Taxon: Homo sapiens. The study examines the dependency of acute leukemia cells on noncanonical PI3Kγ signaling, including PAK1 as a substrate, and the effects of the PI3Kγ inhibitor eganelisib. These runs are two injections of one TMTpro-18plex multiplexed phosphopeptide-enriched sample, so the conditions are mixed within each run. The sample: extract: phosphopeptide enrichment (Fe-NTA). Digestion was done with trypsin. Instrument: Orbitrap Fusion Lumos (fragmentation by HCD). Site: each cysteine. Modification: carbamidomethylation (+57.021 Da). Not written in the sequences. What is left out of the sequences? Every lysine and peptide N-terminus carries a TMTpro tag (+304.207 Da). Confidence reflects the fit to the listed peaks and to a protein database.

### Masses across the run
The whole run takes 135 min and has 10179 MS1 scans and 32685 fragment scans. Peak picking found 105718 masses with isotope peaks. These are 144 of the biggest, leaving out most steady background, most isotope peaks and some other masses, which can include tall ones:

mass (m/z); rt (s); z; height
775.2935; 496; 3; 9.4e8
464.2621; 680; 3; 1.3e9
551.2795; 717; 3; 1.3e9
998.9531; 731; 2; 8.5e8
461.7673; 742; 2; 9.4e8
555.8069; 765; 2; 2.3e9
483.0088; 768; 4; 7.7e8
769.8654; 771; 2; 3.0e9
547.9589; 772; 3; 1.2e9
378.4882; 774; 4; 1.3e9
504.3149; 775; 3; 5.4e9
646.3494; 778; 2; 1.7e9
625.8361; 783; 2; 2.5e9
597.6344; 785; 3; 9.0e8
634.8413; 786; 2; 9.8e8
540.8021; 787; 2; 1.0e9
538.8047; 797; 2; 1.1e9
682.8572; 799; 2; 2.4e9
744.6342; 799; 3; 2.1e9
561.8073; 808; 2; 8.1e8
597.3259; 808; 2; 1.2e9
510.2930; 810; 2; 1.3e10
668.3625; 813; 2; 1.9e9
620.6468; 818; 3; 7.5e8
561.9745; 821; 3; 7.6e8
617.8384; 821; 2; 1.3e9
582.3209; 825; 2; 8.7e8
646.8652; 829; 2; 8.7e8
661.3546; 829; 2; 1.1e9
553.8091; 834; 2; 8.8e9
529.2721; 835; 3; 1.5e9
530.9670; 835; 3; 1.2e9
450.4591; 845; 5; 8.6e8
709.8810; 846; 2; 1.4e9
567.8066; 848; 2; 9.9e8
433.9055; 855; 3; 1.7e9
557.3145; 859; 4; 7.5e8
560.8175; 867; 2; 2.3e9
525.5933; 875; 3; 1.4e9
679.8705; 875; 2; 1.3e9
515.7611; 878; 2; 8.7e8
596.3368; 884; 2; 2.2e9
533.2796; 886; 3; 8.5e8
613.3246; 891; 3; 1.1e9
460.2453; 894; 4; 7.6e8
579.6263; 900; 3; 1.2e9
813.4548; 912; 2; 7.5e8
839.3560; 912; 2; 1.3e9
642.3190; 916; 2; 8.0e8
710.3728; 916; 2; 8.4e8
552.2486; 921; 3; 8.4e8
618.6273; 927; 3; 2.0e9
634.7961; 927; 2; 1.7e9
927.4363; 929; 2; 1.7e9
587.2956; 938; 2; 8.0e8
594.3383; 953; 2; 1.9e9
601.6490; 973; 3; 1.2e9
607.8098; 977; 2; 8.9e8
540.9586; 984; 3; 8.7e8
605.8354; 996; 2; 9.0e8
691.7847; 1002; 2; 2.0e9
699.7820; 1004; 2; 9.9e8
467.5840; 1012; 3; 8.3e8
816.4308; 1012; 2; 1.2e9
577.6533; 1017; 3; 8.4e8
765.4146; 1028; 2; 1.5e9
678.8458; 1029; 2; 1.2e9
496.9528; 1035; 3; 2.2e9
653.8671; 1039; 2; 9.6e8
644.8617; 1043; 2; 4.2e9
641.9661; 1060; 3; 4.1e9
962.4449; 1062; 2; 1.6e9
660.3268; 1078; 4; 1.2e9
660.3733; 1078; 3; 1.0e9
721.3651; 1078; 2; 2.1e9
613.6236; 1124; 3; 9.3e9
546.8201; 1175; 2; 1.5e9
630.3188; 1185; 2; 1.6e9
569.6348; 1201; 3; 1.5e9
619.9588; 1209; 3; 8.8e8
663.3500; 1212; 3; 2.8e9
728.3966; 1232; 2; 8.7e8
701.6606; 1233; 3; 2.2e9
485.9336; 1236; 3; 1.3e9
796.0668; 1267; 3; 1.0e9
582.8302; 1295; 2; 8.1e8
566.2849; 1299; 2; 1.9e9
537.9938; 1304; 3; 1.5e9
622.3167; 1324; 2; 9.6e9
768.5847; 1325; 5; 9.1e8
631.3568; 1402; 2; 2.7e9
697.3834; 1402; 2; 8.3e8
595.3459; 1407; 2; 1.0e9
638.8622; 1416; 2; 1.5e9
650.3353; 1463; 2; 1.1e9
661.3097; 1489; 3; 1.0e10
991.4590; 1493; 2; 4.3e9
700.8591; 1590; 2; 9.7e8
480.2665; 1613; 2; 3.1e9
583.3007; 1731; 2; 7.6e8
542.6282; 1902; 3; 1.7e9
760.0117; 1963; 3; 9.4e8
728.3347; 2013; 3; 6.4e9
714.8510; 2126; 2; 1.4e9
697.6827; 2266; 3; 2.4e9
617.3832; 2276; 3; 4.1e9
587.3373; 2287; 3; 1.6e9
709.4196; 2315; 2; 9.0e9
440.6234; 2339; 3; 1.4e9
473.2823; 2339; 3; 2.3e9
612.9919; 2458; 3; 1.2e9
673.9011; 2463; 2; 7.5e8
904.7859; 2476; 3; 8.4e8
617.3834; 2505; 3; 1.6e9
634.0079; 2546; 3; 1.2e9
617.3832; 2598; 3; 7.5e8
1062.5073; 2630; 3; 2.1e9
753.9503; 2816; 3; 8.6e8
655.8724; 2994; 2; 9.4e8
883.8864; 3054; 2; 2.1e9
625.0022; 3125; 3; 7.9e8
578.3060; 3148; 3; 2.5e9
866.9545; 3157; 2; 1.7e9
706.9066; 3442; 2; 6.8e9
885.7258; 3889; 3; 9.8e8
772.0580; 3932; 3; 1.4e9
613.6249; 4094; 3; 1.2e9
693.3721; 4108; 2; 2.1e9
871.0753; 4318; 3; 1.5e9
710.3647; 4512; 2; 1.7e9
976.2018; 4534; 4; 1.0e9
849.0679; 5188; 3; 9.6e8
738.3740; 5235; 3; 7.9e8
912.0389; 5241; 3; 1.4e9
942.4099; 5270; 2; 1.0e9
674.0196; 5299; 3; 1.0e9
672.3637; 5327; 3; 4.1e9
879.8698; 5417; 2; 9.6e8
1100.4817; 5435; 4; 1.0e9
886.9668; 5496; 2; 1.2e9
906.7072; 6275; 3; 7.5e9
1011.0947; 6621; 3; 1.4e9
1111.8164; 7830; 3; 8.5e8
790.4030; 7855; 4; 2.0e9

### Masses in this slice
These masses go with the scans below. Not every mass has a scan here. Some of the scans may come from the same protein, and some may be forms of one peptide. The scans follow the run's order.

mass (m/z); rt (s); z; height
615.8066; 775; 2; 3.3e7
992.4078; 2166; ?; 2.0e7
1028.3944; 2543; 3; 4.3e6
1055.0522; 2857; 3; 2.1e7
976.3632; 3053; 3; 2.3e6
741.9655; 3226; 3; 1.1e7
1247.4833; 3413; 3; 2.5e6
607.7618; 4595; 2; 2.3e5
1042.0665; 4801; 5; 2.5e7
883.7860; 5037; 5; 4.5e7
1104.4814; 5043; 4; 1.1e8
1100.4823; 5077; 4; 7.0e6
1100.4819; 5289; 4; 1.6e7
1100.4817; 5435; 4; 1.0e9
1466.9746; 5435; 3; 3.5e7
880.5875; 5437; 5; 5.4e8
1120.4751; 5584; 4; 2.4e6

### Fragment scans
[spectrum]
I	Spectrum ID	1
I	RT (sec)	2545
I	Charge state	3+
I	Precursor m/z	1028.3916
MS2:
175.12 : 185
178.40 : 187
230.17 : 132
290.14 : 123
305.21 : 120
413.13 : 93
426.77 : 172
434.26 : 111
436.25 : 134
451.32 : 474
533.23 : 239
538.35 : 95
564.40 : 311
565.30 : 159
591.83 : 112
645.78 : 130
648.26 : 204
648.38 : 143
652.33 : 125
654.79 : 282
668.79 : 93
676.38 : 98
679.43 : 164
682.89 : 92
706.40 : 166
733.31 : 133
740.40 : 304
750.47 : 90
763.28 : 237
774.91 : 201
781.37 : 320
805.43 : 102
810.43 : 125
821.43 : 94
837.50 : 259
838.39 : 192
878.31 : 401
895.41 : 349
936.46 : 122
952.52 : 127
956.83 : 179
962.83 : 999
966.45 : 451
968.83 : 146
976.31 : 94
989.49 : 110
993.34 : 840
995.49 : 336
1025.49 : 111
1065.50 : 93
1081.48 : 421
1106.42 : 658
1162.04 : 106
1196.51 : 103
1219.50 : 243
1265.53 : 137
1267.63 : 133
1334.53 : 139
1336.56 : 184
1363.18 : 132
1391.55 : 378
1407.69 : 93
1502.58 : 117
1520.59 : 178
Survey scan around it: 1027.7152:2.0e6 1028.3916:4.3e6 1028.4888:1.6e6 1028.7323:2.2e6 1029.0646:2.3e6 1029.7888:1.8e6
Peak labels:
y1 +R	175.12
y2 +D	290.14
y4 +NE	533.23
y5 +D	648.26
y6 +D	763.28
y7 +D	878.31
y8 +D	993.34
y9 +L	1106.42
y10 +L	1219.50
y11 +D	1334.53
y12 +G	1391.55
y13 +E	1520.59
b1 +M	436.25
b2 +E	565.30
b3 +S	652.33
b4 +E	781.37
b5 +G	838.39
b6 +G	895.41
b7 +A	966.45
b8 +D	1081.48
b9 +D	1196.51
y8-NH3	976.31
y13-H2O	1502.58
b10-H3PO4	1265.53
b11-H3PO4	1336.56
whole tag	305.21
Interpretation: MESEGGADDS[+79.9663]AEEGDLLDDDDNEDR
Certainty: 0.90

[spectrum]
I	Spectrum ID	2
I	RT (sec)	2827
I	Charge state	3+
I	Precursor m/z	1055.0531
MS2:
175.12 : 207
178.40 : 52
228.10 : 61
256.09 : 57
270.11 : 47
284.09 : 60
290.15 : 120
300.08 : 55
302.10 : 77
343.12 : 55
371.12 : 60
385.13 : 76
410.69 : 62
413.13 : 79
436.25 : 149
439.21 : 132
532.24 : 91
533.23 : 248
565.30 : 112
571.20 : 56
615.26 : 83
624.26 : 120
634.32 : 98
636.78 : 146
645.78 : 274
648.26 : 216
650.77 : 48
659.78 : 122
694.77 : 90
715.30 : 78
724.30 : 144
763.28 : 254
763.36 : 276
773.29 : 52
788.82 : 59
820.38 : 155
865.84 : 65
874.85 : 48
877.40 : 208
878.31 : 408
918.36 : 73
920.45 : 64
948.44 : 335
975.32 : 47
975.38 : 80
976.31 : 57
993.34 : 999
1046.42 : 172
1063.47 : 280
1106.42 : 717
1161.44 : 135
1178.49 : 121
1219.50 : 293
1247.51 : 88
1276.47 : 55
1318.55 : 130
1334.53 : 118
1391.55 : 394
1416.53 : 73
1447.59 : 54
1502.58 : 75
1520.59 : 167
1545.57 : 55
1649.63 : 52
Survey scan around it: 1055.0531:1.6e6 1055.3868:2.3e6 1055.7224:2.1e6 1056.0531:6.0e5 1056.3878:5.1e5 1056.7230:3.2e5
Compared with scan 1, this peptide measures about 79.98 Da heavier. Recurring here: scan 1's y6, y7, y8, y9, y10, y11, y12 and y13. Shifted by that mass: that scan's b5 to 918.36, b6 to 975.38, b7 to 1046.42, b8 to 1161.44, b9 to 1276.47.
Peak labels:
y1 +R	175.12
y2 +D	290.15
y4 +NE	533.23
y5 +D	648.26
y6 +D	763.28
y7 +D	878.31
y8 +D	993.34
y9 +L	1106.42
y10 +L	1219.50
y11 +D	1334.53
y12 +G	1391.55
y13 +E	1520.59
y14 +E	1649.63
b1 +M	436.25
b2 +E	565.30
b5 +S[+79.9663]EG	918.36
b6 +G	975.38
b7 +A	1046.42
b8 +D	1161.44
b9 +D	1276.47
y8-H2O	975.32
y8-NH3	976.31
y13-H2O	1502.58
b3-H3PO4	634.32
b4-H3PO4	763.36
b5-H3PO4	820.38
b6-H3PO4	877.40
b7-H3PO4	948.44
b8-H3PO4	1063.47
b9-H3PO4	1178.49
b11-H3PO4	1416.53
b12-H3PO4	1545.57
internal ADD	302.10
Interpretation: MES[+79.9663]EGGADDS[+79.9663]AEEGDLLDDDDNEDR
Certainty: 0.99

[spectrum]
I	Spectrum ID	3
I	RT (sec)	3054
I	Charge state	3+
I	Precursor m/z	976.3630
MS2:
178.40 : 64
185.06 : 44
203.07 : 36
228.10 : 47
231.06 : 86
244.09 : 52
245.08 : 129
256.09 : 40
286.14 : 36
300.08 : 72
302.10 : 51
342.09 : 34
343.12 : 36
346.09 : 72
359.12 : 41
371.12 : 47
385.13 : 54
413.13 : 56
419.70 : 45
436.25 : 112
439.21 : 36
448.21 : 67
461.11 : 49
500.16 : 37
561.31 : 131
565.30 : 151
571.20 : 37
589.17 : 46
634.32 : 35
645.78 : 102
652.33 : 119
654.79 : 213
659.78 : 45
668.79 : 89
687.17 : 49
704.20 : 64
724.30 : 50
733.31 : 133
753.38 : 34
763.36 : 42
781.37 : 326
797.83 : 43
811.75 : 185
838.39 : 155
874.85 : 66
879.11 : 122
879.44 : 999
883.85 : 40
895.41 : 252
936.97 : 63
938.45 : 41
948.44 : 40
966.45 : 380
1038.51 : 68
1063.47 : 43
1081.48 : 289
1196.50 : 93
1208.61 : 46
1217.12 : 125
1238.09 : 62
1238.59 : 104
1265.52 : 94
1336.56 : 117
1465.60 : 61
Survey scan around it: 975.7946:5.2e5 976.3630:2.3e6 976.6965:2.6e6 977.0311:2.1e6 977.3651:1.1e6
Against scan 1, this peptide measures about 156.09 Da lighter. Shared peaks include scan 1's b2, b3, b4, b5, b6, b7, b8 and b9.
Peak labels:
b1 +M	436.25
b2 +E	565.30
b3 +S	652.33
b4 +E	781.37
b5 +G	838.39
b6 +G	895.41
b7 +A	966.45
b8 +D	1081.48
b9 +D	1196.50
y2-H2O	245.08
y3-H2O	359.12
y5-H2O	589.17
y6-H2O	704.20
b3-H2O	634.32
b4-H2O	763.36
b7-H2O	948.44
b8-H2O	1063.47
b10-H3PO4	1265.52
b11-H3PO4	1336.56
b12-H3PO4	1465.60
a4	753.38
a7	938.45
internal EGG	244.09
internal GDL	286.14
internal ADD	302.10
internal DDD	346.09
internal DDDD	461.11
Interpretation: MESEGGADDS[+79.9663]AEEGDLLDDDDNED
Certainty: 0.99

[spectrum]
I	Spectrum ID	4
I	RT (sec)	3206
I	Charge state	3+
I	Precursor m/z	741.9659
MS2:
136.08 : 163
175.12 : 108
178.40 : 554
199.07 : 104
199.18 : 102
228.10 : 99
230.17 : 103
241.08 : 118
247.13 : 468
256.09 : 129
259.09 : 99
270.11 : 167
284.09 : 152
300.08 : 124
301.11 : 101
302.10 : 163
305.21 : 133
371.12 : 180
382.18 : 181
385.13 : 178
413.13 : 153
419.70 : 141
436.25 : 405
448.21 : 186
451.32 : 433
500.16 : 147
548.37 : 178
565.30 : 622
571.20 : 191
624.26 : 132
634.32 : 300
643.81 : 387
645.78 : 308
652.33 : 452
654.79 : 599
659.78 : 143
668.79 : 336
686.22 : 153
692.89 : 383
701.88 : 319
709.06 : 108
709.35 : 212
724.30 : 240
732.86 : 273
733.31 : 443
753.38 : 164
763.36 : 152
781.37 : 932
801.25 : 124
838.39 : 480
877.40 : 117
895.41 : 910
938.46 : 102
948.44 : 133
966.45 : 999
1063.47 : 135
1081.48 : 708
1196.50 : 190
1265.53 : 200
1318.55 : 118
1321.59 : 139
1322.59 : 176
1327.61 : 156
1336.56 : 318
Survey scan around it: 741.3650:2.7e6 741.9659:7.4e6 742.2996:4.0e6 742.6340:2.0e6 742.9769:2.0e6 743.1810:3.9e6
Relative to scan 3, the neutral mass is about 703.19 Da lighter. Recurring here: scan 3's b2, b3, b4, b5, b6, b7, b8 and b9.
Peak labels:
y2 +LD	247.13
b1 +M	436.25
b2 +E	565.30
b3 +S	652.33
b4 +E	781.37
b5 +G	838.39
b6 +G	895.41
b7 +A	966.45
b8 +D	1081.48
b9 +D	1196.50
b3-H2O	634.32
b4-H2O	763.36
b6-H2O	877.40
b7-H2O	948.44
b8-H2O	1063.47
b10-H3PO4	1265.53
b11-H3PO4	1336.56
a4	753.38
a7	938.46
internal EE-H2O	241.08
internal EE	259.09
internal GGAD	301.11
internal ADD	302.10
whole tag	305.21
Interpretation: MESEGGADDS[+79.9663]AEEGDLLD
Certainty: 0.99

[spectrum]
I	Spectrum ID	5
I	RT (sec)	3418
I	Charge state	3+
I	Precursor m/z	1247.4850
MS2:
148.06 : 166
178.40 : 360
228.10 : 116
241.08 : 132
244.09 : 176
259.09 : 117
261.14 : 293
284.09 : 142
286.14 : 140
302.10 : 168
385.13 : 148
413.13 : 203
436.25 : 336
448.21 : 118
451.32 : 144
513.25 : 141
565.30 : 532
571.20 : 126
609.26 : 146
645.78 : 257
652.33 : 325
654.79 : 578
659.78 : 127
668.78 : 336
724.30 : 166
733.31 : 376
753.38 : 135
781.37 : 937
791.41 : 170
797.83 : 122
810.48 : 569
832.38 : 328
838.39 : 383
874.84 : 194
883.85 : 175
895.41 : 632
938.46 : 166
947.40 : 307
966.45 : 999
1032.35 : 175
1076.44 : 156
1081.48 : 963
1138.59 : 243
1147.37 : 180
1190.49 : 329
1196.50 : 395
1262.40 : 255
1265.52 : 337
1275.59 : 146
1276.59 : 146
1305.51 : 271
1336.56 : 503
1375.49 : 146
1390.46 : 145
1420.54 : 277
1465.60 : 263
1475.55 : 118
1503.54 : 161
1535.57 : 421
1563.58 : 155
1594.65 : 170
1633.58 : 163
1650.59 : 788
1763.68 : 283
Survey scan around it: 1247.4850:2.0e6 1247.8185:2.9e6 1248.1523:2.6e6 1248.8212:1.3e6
Compared with scan 1, the neutral mass is about 657.28 Da heavier. Shared peaks include scan 1's b2, b3, b4, b5, b6, b7, b8 and b9. Moved by the same mass: that scan's y2 to 947.40 (y8 here), y4 to 1190.49 (y10 here), y5 to 1305.51 (y11 here), y6 to 1420.54 (y12 here), y7 to 1535.57 (y13 here).
Peak labels:
y1 +E	148.06
y2 +L	261.14
y7	832.38
y8 +D	947.40
y9 +E	1076.44
y10 +N	1190.49
y11 +D	1305.51
y12 +D	1420.54
y13 +D	1535.57
y14 +D	1650.59
y15 +L	1763.68
b1 +M	436.25
b2 +E	565.30
b3 +S	652.33
b4 +E	781.37
b5 +G	838.39
b6 +G	895.41
b7 +A	966.45
b8 +D	1081.48
b9 +D	1196.50
b12 +S[+79.9663]AE	1563.58
y14-NH3	1633.58
b10-H3PO4	1265.52
b11-H3PO4	1336.56
b12-H3PO4	1465.60
b13-H3PO4	1594.65
a4	753.38
a7	938.46
internal EE-H2O	241.08
internal NE	244.09
internal EE	259.09
internal GDL	286.14
internal ADD	302.10
Interpretation: MESEGGADDS[+79.9663]AEEGDLLDDDDNEDRGDDQLE
Certainty: 0.99

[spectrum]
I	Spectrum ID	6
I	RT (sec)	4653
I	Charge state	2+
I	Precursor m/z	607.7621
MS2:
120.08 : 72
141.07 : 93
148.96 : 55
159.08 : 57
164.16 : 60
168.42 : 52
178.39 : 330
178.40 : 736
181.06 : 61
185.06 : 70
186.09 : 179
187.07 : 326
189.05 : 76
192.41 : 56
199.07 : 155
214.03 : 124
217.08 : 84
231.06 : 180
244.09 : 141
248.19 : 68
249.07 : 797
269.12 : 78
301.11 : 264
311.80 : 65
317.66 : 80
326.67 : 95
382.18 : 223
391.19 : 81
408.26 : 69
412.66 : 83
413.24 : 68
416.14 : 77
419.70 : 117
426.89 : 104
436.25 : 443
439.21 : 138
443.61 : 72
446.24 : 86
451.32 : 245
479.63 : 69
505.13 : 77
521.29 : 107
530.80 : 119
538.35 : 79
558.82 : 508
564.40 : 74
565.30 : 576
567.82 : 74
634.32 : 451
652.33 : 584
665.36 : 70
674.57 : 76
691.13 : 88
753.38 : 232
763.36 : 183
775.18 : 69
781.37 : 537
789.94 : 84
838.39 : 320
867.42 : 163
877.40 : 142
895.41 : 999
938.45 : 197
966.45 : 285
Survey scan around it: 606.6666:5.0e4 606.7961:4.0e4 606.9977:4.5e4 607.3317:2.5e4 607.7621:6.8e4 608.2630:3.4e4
Compared with scan 4, this peptide measures about 1009.37 Da lighter. Shared peaks include scan 4's b1, b2, b3, b4, b5, b6 and b7.
Peak labels:
y2 +DD	249.07
b1 +M	436.25
b2 +E	565.30
b3 +S	652.33
b4 +E	781.37
b5 +G	838.39
b6 +G	895.41
b7 +A	966.45
y2-H2O	231.06
y5-H2O	416.14
b3-H2O	634.32
b4-H2O	763.36
b6-H2O	877.40
a1	408.26
a4	753.38
a6	867.42
a7	938.45
internal EG-CO	159.08
internal GGA	186.09
internal EG	187.07
internal ES-H2O	199.07
internal ES	217.08
internal EGG	244.09
internal GGAD	301.11
Interpretation: MESEGGADD
Certainty: 0.99

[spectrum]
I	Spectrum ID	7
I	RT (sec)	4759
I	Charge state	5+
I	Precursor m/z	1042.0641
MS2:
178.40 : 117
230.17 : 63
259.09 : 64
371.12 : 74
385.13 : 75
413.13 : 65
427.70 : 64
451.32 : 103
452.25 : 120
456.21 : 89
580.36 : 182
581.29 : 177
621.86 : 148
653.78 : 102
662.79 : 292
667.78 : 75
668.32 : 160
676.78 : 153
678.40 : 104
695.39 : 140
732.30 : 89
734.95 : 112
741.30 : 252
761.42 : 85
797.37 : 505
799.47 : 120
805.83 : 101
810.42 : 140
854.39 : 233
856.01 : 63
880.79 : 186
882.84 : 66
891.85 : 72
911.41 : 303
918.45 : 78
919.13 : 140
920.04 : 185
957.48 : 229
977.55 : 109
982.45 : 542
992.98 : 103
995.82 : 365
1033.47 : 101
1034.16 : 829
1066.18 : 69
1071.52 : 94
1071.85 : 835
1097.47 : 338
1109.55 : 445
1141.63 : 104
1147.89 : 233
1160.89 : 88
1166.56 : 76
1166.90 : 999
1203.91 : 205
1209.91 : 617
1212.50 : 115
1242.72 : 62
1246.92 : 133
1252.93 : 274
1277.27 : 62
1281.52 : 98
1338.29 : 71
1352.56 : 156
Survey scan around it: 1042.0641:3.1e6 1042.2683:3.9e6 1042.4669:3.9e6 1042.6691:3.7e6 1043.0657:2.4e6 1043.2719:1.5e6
Peak labels:
y1 +K	451.32
y2 +E	580.36
y3 +D	695.39
y4 +D	810.42
y5 +K	1242.72
y5 2+	621.86
y6 2+ +I	678.40
y7 2+ +L	734.95
y8 2+ +E	799.47
y9 2+ +L	856.01
y10 2+ +Q	920.04
y11 2+ +D	977.55
y14 2+ +RGD	1141.63
y14 3+	761.42
y17 3+ +NED	880.79
y18 3+ +D	919.13
y19 3+ +D	957.48
y20 3+ +D	995.82
y21 3+ +D	1034.16
y22 3+ +L	1071.85
y23 3+ +L	1109.55
y24 3+ +D	1147.89
y25 3+ +G	1166.90
y26 3+ +E	1209.91
y27 3+ +E	1252.93
b1 +M[+15.9949]	452.25
b2 +E	581.29
b3 +S	668.32
b4 +E	797.37
b5 +G	854.39
b6 +G	911.41
b7 +A	982.45
b8 +D	1097.47
b9 +D	1212.50
b7-CH4SO	918.45
b8-CH4SO	1033.47
b10-H3PO4	1281.52
b11-H3PO4	1352.56
internal EE	259.09
Interpretation: M[+15.9949]ESEGGADDS[+79.9663]AEEGDLLDDDDNEDRGDDQLELIKDDEK
Certainty: 0.99

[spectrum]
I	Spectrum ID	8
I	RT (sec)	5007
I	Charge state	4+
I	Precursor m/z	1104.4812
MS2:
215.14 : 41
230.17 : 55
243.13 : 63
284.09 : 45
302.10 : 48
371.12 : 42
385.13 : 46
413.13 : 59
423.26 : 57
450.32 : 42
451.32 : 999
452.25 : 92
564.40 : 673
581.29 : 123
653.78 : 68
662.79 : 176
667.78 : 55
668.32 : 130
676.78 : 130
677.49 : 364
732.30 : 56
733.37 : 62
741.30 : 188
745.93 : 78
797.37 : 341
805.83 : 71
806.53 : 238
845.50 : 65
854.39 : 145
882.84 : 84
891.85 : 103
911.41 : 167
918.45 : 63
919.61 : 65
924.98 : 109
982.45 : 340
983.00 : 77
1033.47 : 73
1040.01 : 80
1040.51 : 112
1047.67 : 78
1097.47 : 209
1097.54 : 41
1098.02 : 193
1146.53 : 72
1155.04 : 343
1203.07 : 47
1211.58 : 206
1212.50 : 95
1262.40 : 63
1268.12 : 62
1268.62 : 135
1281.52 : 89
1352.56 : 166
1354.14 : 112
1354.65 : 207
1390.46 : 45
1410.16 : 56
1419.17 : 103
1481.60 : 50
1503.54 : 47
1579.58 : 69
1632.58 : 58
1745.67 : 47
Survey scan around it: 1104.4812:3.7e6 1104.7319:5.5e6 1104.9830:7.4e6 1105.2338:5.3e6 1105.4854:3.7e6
Relative to scan 7, the neutral mass is about 791.39 Da lighter. Shared peaks include scan 7's b3, b4, b5, b6, b7, b8, b9 and y1. Shifted by that mass, divided by the ion's charge: that scan's y14 2+ to 745.93 (y10 2+ here).
Peak labels:
y1 +K	451.32
y2 +I	564.40
y3 +L	677.49
y4 +E	806.53
y5 +L	919.61
y6 +Q	1047.67
y10 2+	745.93
y13 2+ +NED	924.98
y15 2+ +DD	1040.01
y17 2+ +DD	1155.04
y18 2+ +L	1211.58
y19 2+ +L	1268.12
y21 2+ +GD	1354.14
b1 +M[+15.9949]	452.25
b2 +E	581.29
b3 +S	668.32
b4 +E	797.37
b5 +G	854.39
b6 +G	911.41
b7 +A	982.45
b8 +D	1097.47
b9 +D	1212.50
b12 +S[+79.9663]AE	1579.58
y17-NH3 2+	1146.53
y18-NH3 2+	1203.07
y22-NH3 2+	1410.16
b4-CH4SO	733.37
b7-CH4SO	918.45
b8-CH4SO	1033.47
b10-H3PO4	1281.52
b11-H3PO4	1352.56
b12-H3PO4	1481.60
internal LE-CO	215.14
internal LE	243.13
internal ADD	302.10
y15 2+ iso1	1040.51
y19 2+ iso1	1268.62
y21 2+ iso1	1354.65
Interpretation: M[+15.9949]ESEGGADDS[+79.9663]AEEGDLLDDDDNEDRGDDQLELIK
Certainty: 0.99

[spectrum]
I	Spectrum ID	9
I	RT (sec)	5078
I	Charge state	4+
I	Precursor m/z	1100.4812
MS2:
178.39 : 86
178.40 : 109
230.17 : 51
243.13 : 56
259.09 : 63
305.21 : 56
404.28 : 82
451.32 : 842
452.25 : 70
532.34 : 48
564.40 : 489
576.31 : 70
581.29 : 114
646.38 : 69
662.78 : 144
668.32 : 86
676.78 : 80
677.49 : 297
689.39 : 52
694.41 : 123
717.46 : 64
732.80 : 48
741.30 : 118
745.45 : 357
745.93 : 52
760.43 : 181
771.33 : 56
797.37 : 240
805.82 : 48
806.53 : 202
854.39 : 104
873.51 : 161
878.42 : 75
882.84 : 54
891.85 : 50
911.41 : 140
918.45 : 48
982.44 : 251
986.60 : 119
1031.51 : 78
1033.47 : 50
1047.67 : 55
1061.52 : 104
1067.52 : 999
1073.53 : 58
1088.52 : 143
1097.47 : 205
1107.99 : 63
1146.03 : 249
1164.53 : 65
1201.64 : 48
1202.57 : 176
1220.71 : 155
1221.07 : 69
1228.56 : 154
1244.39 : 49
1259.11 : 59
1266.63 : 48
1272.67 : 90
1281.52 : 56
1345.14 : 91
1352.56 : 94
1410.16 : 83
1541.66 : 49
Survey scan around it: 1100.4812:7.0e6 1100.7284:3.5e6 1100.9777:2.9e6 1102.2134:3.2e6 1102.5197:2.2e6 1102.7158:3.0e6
Relative to scan 8, the neutral mass is about 16.00 Da lighter. Shared peaks include scan 8's y1, y2, y3, y4, y6 and y10 2+.
Peak labels:
y1 +K	451.32
y2 +I	564.40
y3 +L	677.49
y4 +E	806.53
y6 +QL	1047.67
y10 2+	745.93
y16-H2O 2+	1088.52
y17-H2O 2+	1146.03
y18-H2O 2+	1202.57
y19-H2O 2+	1259.11
y21-H2O 2+	1345.14
y22-NH3 2+	1410.16
whole tag	305.21
Interpretation: MES[+79.9663]EGGADDSAEEGDLLDDDDNEDRGDDQLELIK
Certainty: 0.50
Lower-ranked matches: MESEGGADDS[+79.9663]AEEGDLLDDDDNEDRGDDQLELIK (confidence 0.10)

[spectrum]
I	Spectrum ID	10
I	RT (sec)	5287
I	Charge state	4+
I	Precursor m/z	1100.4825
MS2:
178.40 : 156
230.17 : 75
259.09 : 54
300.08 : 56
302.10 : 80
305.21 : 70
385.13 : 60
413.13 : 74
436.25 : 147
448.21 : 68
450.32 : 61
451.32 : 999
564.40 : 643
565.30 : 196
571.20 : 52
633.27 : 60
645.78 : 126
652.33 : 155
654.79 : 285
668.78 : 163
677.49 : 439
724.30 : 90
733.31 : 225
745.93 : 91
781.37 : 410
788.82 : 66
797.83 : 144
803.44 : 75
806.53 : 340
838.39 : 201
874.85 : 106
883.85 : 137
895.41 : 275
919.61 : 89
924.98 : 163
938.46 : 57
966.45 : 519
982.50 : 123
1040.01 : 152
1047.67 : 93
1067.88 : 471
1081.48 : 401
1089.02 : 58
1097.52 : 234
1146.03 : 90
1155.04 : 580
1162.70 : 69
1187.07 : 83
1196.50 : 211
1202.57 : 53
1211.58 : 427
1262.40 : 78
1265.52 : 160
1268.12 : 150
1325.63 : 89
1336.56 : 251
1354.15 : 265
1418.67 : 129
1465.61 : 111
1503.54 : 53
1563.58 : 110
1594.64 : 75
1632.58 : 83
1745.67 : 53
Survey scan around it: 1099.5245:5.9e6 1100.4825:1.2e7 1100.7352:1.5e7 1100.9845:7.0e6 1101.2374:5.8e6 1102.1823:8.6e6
Against scan 8, the neutral mass is about 15.99 Da lighter. The peaks in common include that scan's y6, y10 2+, y13 2+, y15 2+, y17 2+, y18 2+, y19 2+ and y21 2+. Shifted by that mass: that scan's b1 to 436.25, b2 to 565.30, b3 to 652.33, b4 to 781.37, b5 to 838.39.
Peak labels:
y1 +K	451.32
y2 +I	564.40
y3 +L	677.49
y4 +E	806.53
y5 +L	919.61
y6 +Q	1047.67
y7 +D	1162.70
y10 2+ +RGD	745.93
y11 2+ +D	803.44
y13 2+ +NE	924.98
y14 2+ +D	982.50
y15 2+ +D	1040.01
y16 2+ +D	1097.52
y17 2+ +D	1155.04
y18 2+ +L	1211.58
y19 2+ +L	1268.12
y20 2+ +D	1325.63
y21 2+ +G	1354.15
y22 2+ +E	1418.67
b1 +M	436.25
b2 +E	565.30
b3 +S	652.33
b4 +E	781.37
b5 +G	838.39
b6 +G	895.41
b7 +A	966.45
b8 +D	1081.48
b9 +D	1196.50
b12 +S[+79.9663]AE	1563.58
y16-NH3 2+	1089.02
y17-H2O 2+	1146.03
y18-H2O 2+	1202.57
b10-H3PO4	1265.52
b11-H3PO4	1336.56
b12-H3PO4	1465.61
b13-H3PO4	1594.64
a7	938.46
internal EE	259.09
internal ADD	302.10
whole tag	305.21
Interpretation: MESEGGADDS[+79.9663]AEEGDLLDDDDNEDRGDDQLELIK
Certainty: 0.99

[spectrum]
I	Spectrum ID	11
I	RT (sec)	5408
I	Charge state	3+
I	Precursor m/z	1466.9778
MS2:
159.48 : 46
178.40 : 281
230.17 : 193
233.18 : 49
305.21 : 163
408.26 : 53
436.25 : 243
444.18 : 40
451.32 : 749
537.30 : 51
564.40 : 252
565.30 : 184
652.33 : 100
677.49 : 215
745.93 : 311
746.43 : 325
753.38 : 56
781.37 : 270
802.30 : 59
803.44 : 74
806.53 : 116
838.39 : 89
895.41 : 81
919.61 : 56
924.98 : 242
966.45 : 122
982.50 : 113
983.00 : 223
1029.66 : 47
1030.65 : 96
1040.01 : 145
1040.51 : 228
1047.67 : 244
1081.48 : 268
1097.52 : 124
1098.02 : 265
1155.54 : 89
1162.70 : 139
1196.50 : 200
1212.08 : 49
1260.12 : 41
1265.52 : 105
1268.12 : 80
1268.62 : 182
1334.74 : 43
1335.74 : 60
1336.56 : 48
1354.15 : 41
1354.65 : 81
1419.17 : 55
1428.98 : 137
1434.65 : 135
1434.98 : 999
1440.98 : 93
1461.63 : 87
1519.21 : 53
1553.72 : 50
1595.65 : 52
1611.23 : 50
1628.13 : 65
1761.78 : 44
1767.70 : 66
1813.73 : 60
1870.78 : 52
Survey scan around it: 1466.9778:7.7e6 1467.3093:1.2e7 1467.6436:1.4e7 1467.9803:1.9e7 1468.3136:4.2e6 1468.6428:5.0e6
The same neutral mass as scan 10, in a different charge state, but 2 min later. Recurring here: that scan's y10 2+, y11 2+, y13 2+, y14 2+, y15 2+, y16 2+, y19 2+ and y21 2+.
Peak labels:
y1 +K	451.32
y2 +I	564.40
y3 +L	677.49
y4 +E	806.53
y5 +L	919.61
y6 +Q	1047.67
y7 +D	1162.70
y9 +GD	1334.74
y10 2+ +R	745.93
y11 2+ +D	803.44
y13 2+ +NE	924.98
y14 2+ +D	982.50
y15 2+ +D	1040.01
y16 2+ +D	1097.52
y19 2+ +LLD	1268.12
y21 2+ +GD	1354.15
b1 +M	436.25
b2 +E	565.30
b3 +S	652.33
b4 +E	781.37
b5 +G	838.39
b6 +G	895.41
b7 +A	966.45
b8 +D	1081.48
b9 +D	1196.50
y6-H2O	1029.66
y6-NH3	1030.65
b10-H3PO4	1265.52
b11-H3PO4	1336.56
a1	408.26
a2	537.30
a4	753.38
internal DRGD	444.18
whole tag	305.21
y10 2+ iso1	746.43
y14 2+ iso1	983.00
y15 2+ iso1	1040.51
y16 2+ iso1	1098.02
y19 2+ iso1	1268.62
y9 iso1	1335.74
y21 2+ iso1	1354.65
Interpretation: MESEGGADDS[+79.9663]AEEGDLLDDDDNEDRGDDQLELIK
Certainty: 0.99

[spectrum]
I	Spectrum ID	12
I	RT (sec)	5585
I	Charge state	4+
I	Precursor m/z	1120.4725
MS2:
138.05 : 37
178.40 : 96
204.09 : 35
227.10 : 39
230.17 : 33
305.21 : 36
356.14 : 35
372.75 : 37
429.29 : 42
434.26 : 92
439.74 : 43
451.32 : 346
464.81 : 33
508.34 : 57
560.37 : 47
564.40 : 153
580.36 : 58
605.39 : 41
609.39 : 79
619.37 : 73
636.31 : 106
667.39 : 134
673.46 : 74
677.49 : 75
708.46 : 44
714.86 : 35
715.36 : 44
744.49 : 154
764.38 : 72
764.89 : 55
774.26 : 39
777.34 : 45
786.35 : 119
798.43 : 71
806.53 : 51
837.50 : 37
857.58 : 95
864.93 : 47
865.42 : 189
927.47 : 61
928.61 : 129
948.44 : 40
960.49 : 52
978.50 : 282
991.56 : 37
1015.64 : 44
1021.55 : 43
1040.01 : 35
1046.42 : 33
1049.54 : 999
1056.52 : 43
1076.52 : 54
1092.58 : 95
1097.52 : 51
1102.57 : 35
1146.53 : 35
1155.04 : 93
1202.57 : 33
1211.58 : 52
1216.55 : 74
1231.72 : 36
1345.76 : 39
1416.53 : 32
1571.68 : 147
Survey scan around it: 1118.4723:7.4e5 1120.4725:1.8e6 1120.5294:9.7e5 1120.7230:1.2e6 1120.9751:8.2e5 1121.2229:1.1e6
Relative to scan 11, this peptide measures about 79.95 Da heavier. Recurring here: that scan's y1, y2, y3, y4, y15 2+ and y16 2+. Moved by the same mass: that scan's b7 to 1046.42.
Peak labels:
y1 +K	451.32
y2 +I	564.40
y3 +L	677.49
y4 +E	806.53
y15 2+	1040.01
y16 2+ +D	1097.52
y17 2+ +D	1155.04
y18 2+ +L	1211.58
b7	1046.42
y17-NH3 2+	1146.53
y18-H2O 2+	1202.57
b7-H3PO4	948.44
b11-H3PO4	1416.53
whole tag	305.21
Interpretation: MES[+79.9663]EGGADDS[+79.9663]AEEGDLLDDDDNEDRGDDQLELIK
Certainty: 0.90

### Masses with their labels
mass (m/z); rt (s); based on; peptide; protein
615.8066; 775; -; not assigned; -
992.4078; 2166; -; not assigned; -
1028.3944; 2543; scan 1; MESEGGADDS[+79.9663]AEEGDLLDDDDNEDR; HNRNPC
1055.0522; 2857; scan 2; MES[+79.9663]EGGADDS[+79.9663]AEEGDLLDDDDNEDR; HNRNPC
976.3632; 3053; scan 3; MESEGGADDS[+79.9663]AEEGDLLDDDDNED; HNRNPC
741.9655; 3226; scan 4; MESEGGADDS[+79.9663]AEEGDLLD; HNRNPC
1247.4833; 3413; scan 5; MESEGGADDS[+79.9663]AEEGDLLDDDDNEDRGDDQLE; HNRNPC
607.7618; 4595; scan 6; MESEGGADD; HNRNPC (or a close relative)
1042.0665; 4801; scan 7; M[+15.9949]ESEGGADDS[+79.9663]AEEGDLLDDDDNEDRGDDQLELIKDDEK; HNRNPC
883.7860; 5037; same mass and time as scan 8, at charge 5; M[+15.9949]ESEGGADDS[+79.9663]AEEGDLLDDDDNEDRGDDQLELIK; HNRNPC
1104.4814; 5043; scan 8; M[+15.9949]ESEGGADDS[+79.9663]AEEGDLLDDDDNEDRGDDQLELIK; HNRNPC
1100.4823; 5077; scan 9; MES[+79.9663]EGGADDSAEEGDLLDDDDNEDRGDDQLELIK (uncertain); HNRNPC, if the peptide is right
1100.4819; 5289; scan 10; MESEGGADDS[+79.9663]AEEGDLLDDDDNEDRGDDQLELIK; HNRNPC
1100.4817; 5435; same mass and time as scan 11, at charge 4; MESEGGADDS[+79.9663]AEEGDLLDDDDNEDRGDDQLELIK; HNRNPC
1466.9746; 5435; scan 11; MESEGGADDS[+79.9663]AEEGDLLDDDDNEDRGDDQLELIK; HNRNPC
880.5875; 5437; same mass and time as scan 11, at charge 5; MESEGGADDS[+79.9663]AEEGDLLDDDDNEDRGDDQLELIK; HNRNPC
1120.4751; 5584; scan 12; MES[+79.9663]EGGADDS[+79.9663]AEEGDLLDDDDNEDRGDDQLELIK; HNRNPC

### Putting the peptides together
- Scans 1, 2, 3, 4, 5, 6, 7, 8, 10, 11 and 12: 7 peptides of Heterogeneous nuclear ribonucleoproteins C1/C2 (HNRNPC, P07910). These scans cover residues 251-288 of its 306 residues. 1 of the peptides could also come from a close relative. Scan 9 may belong here too.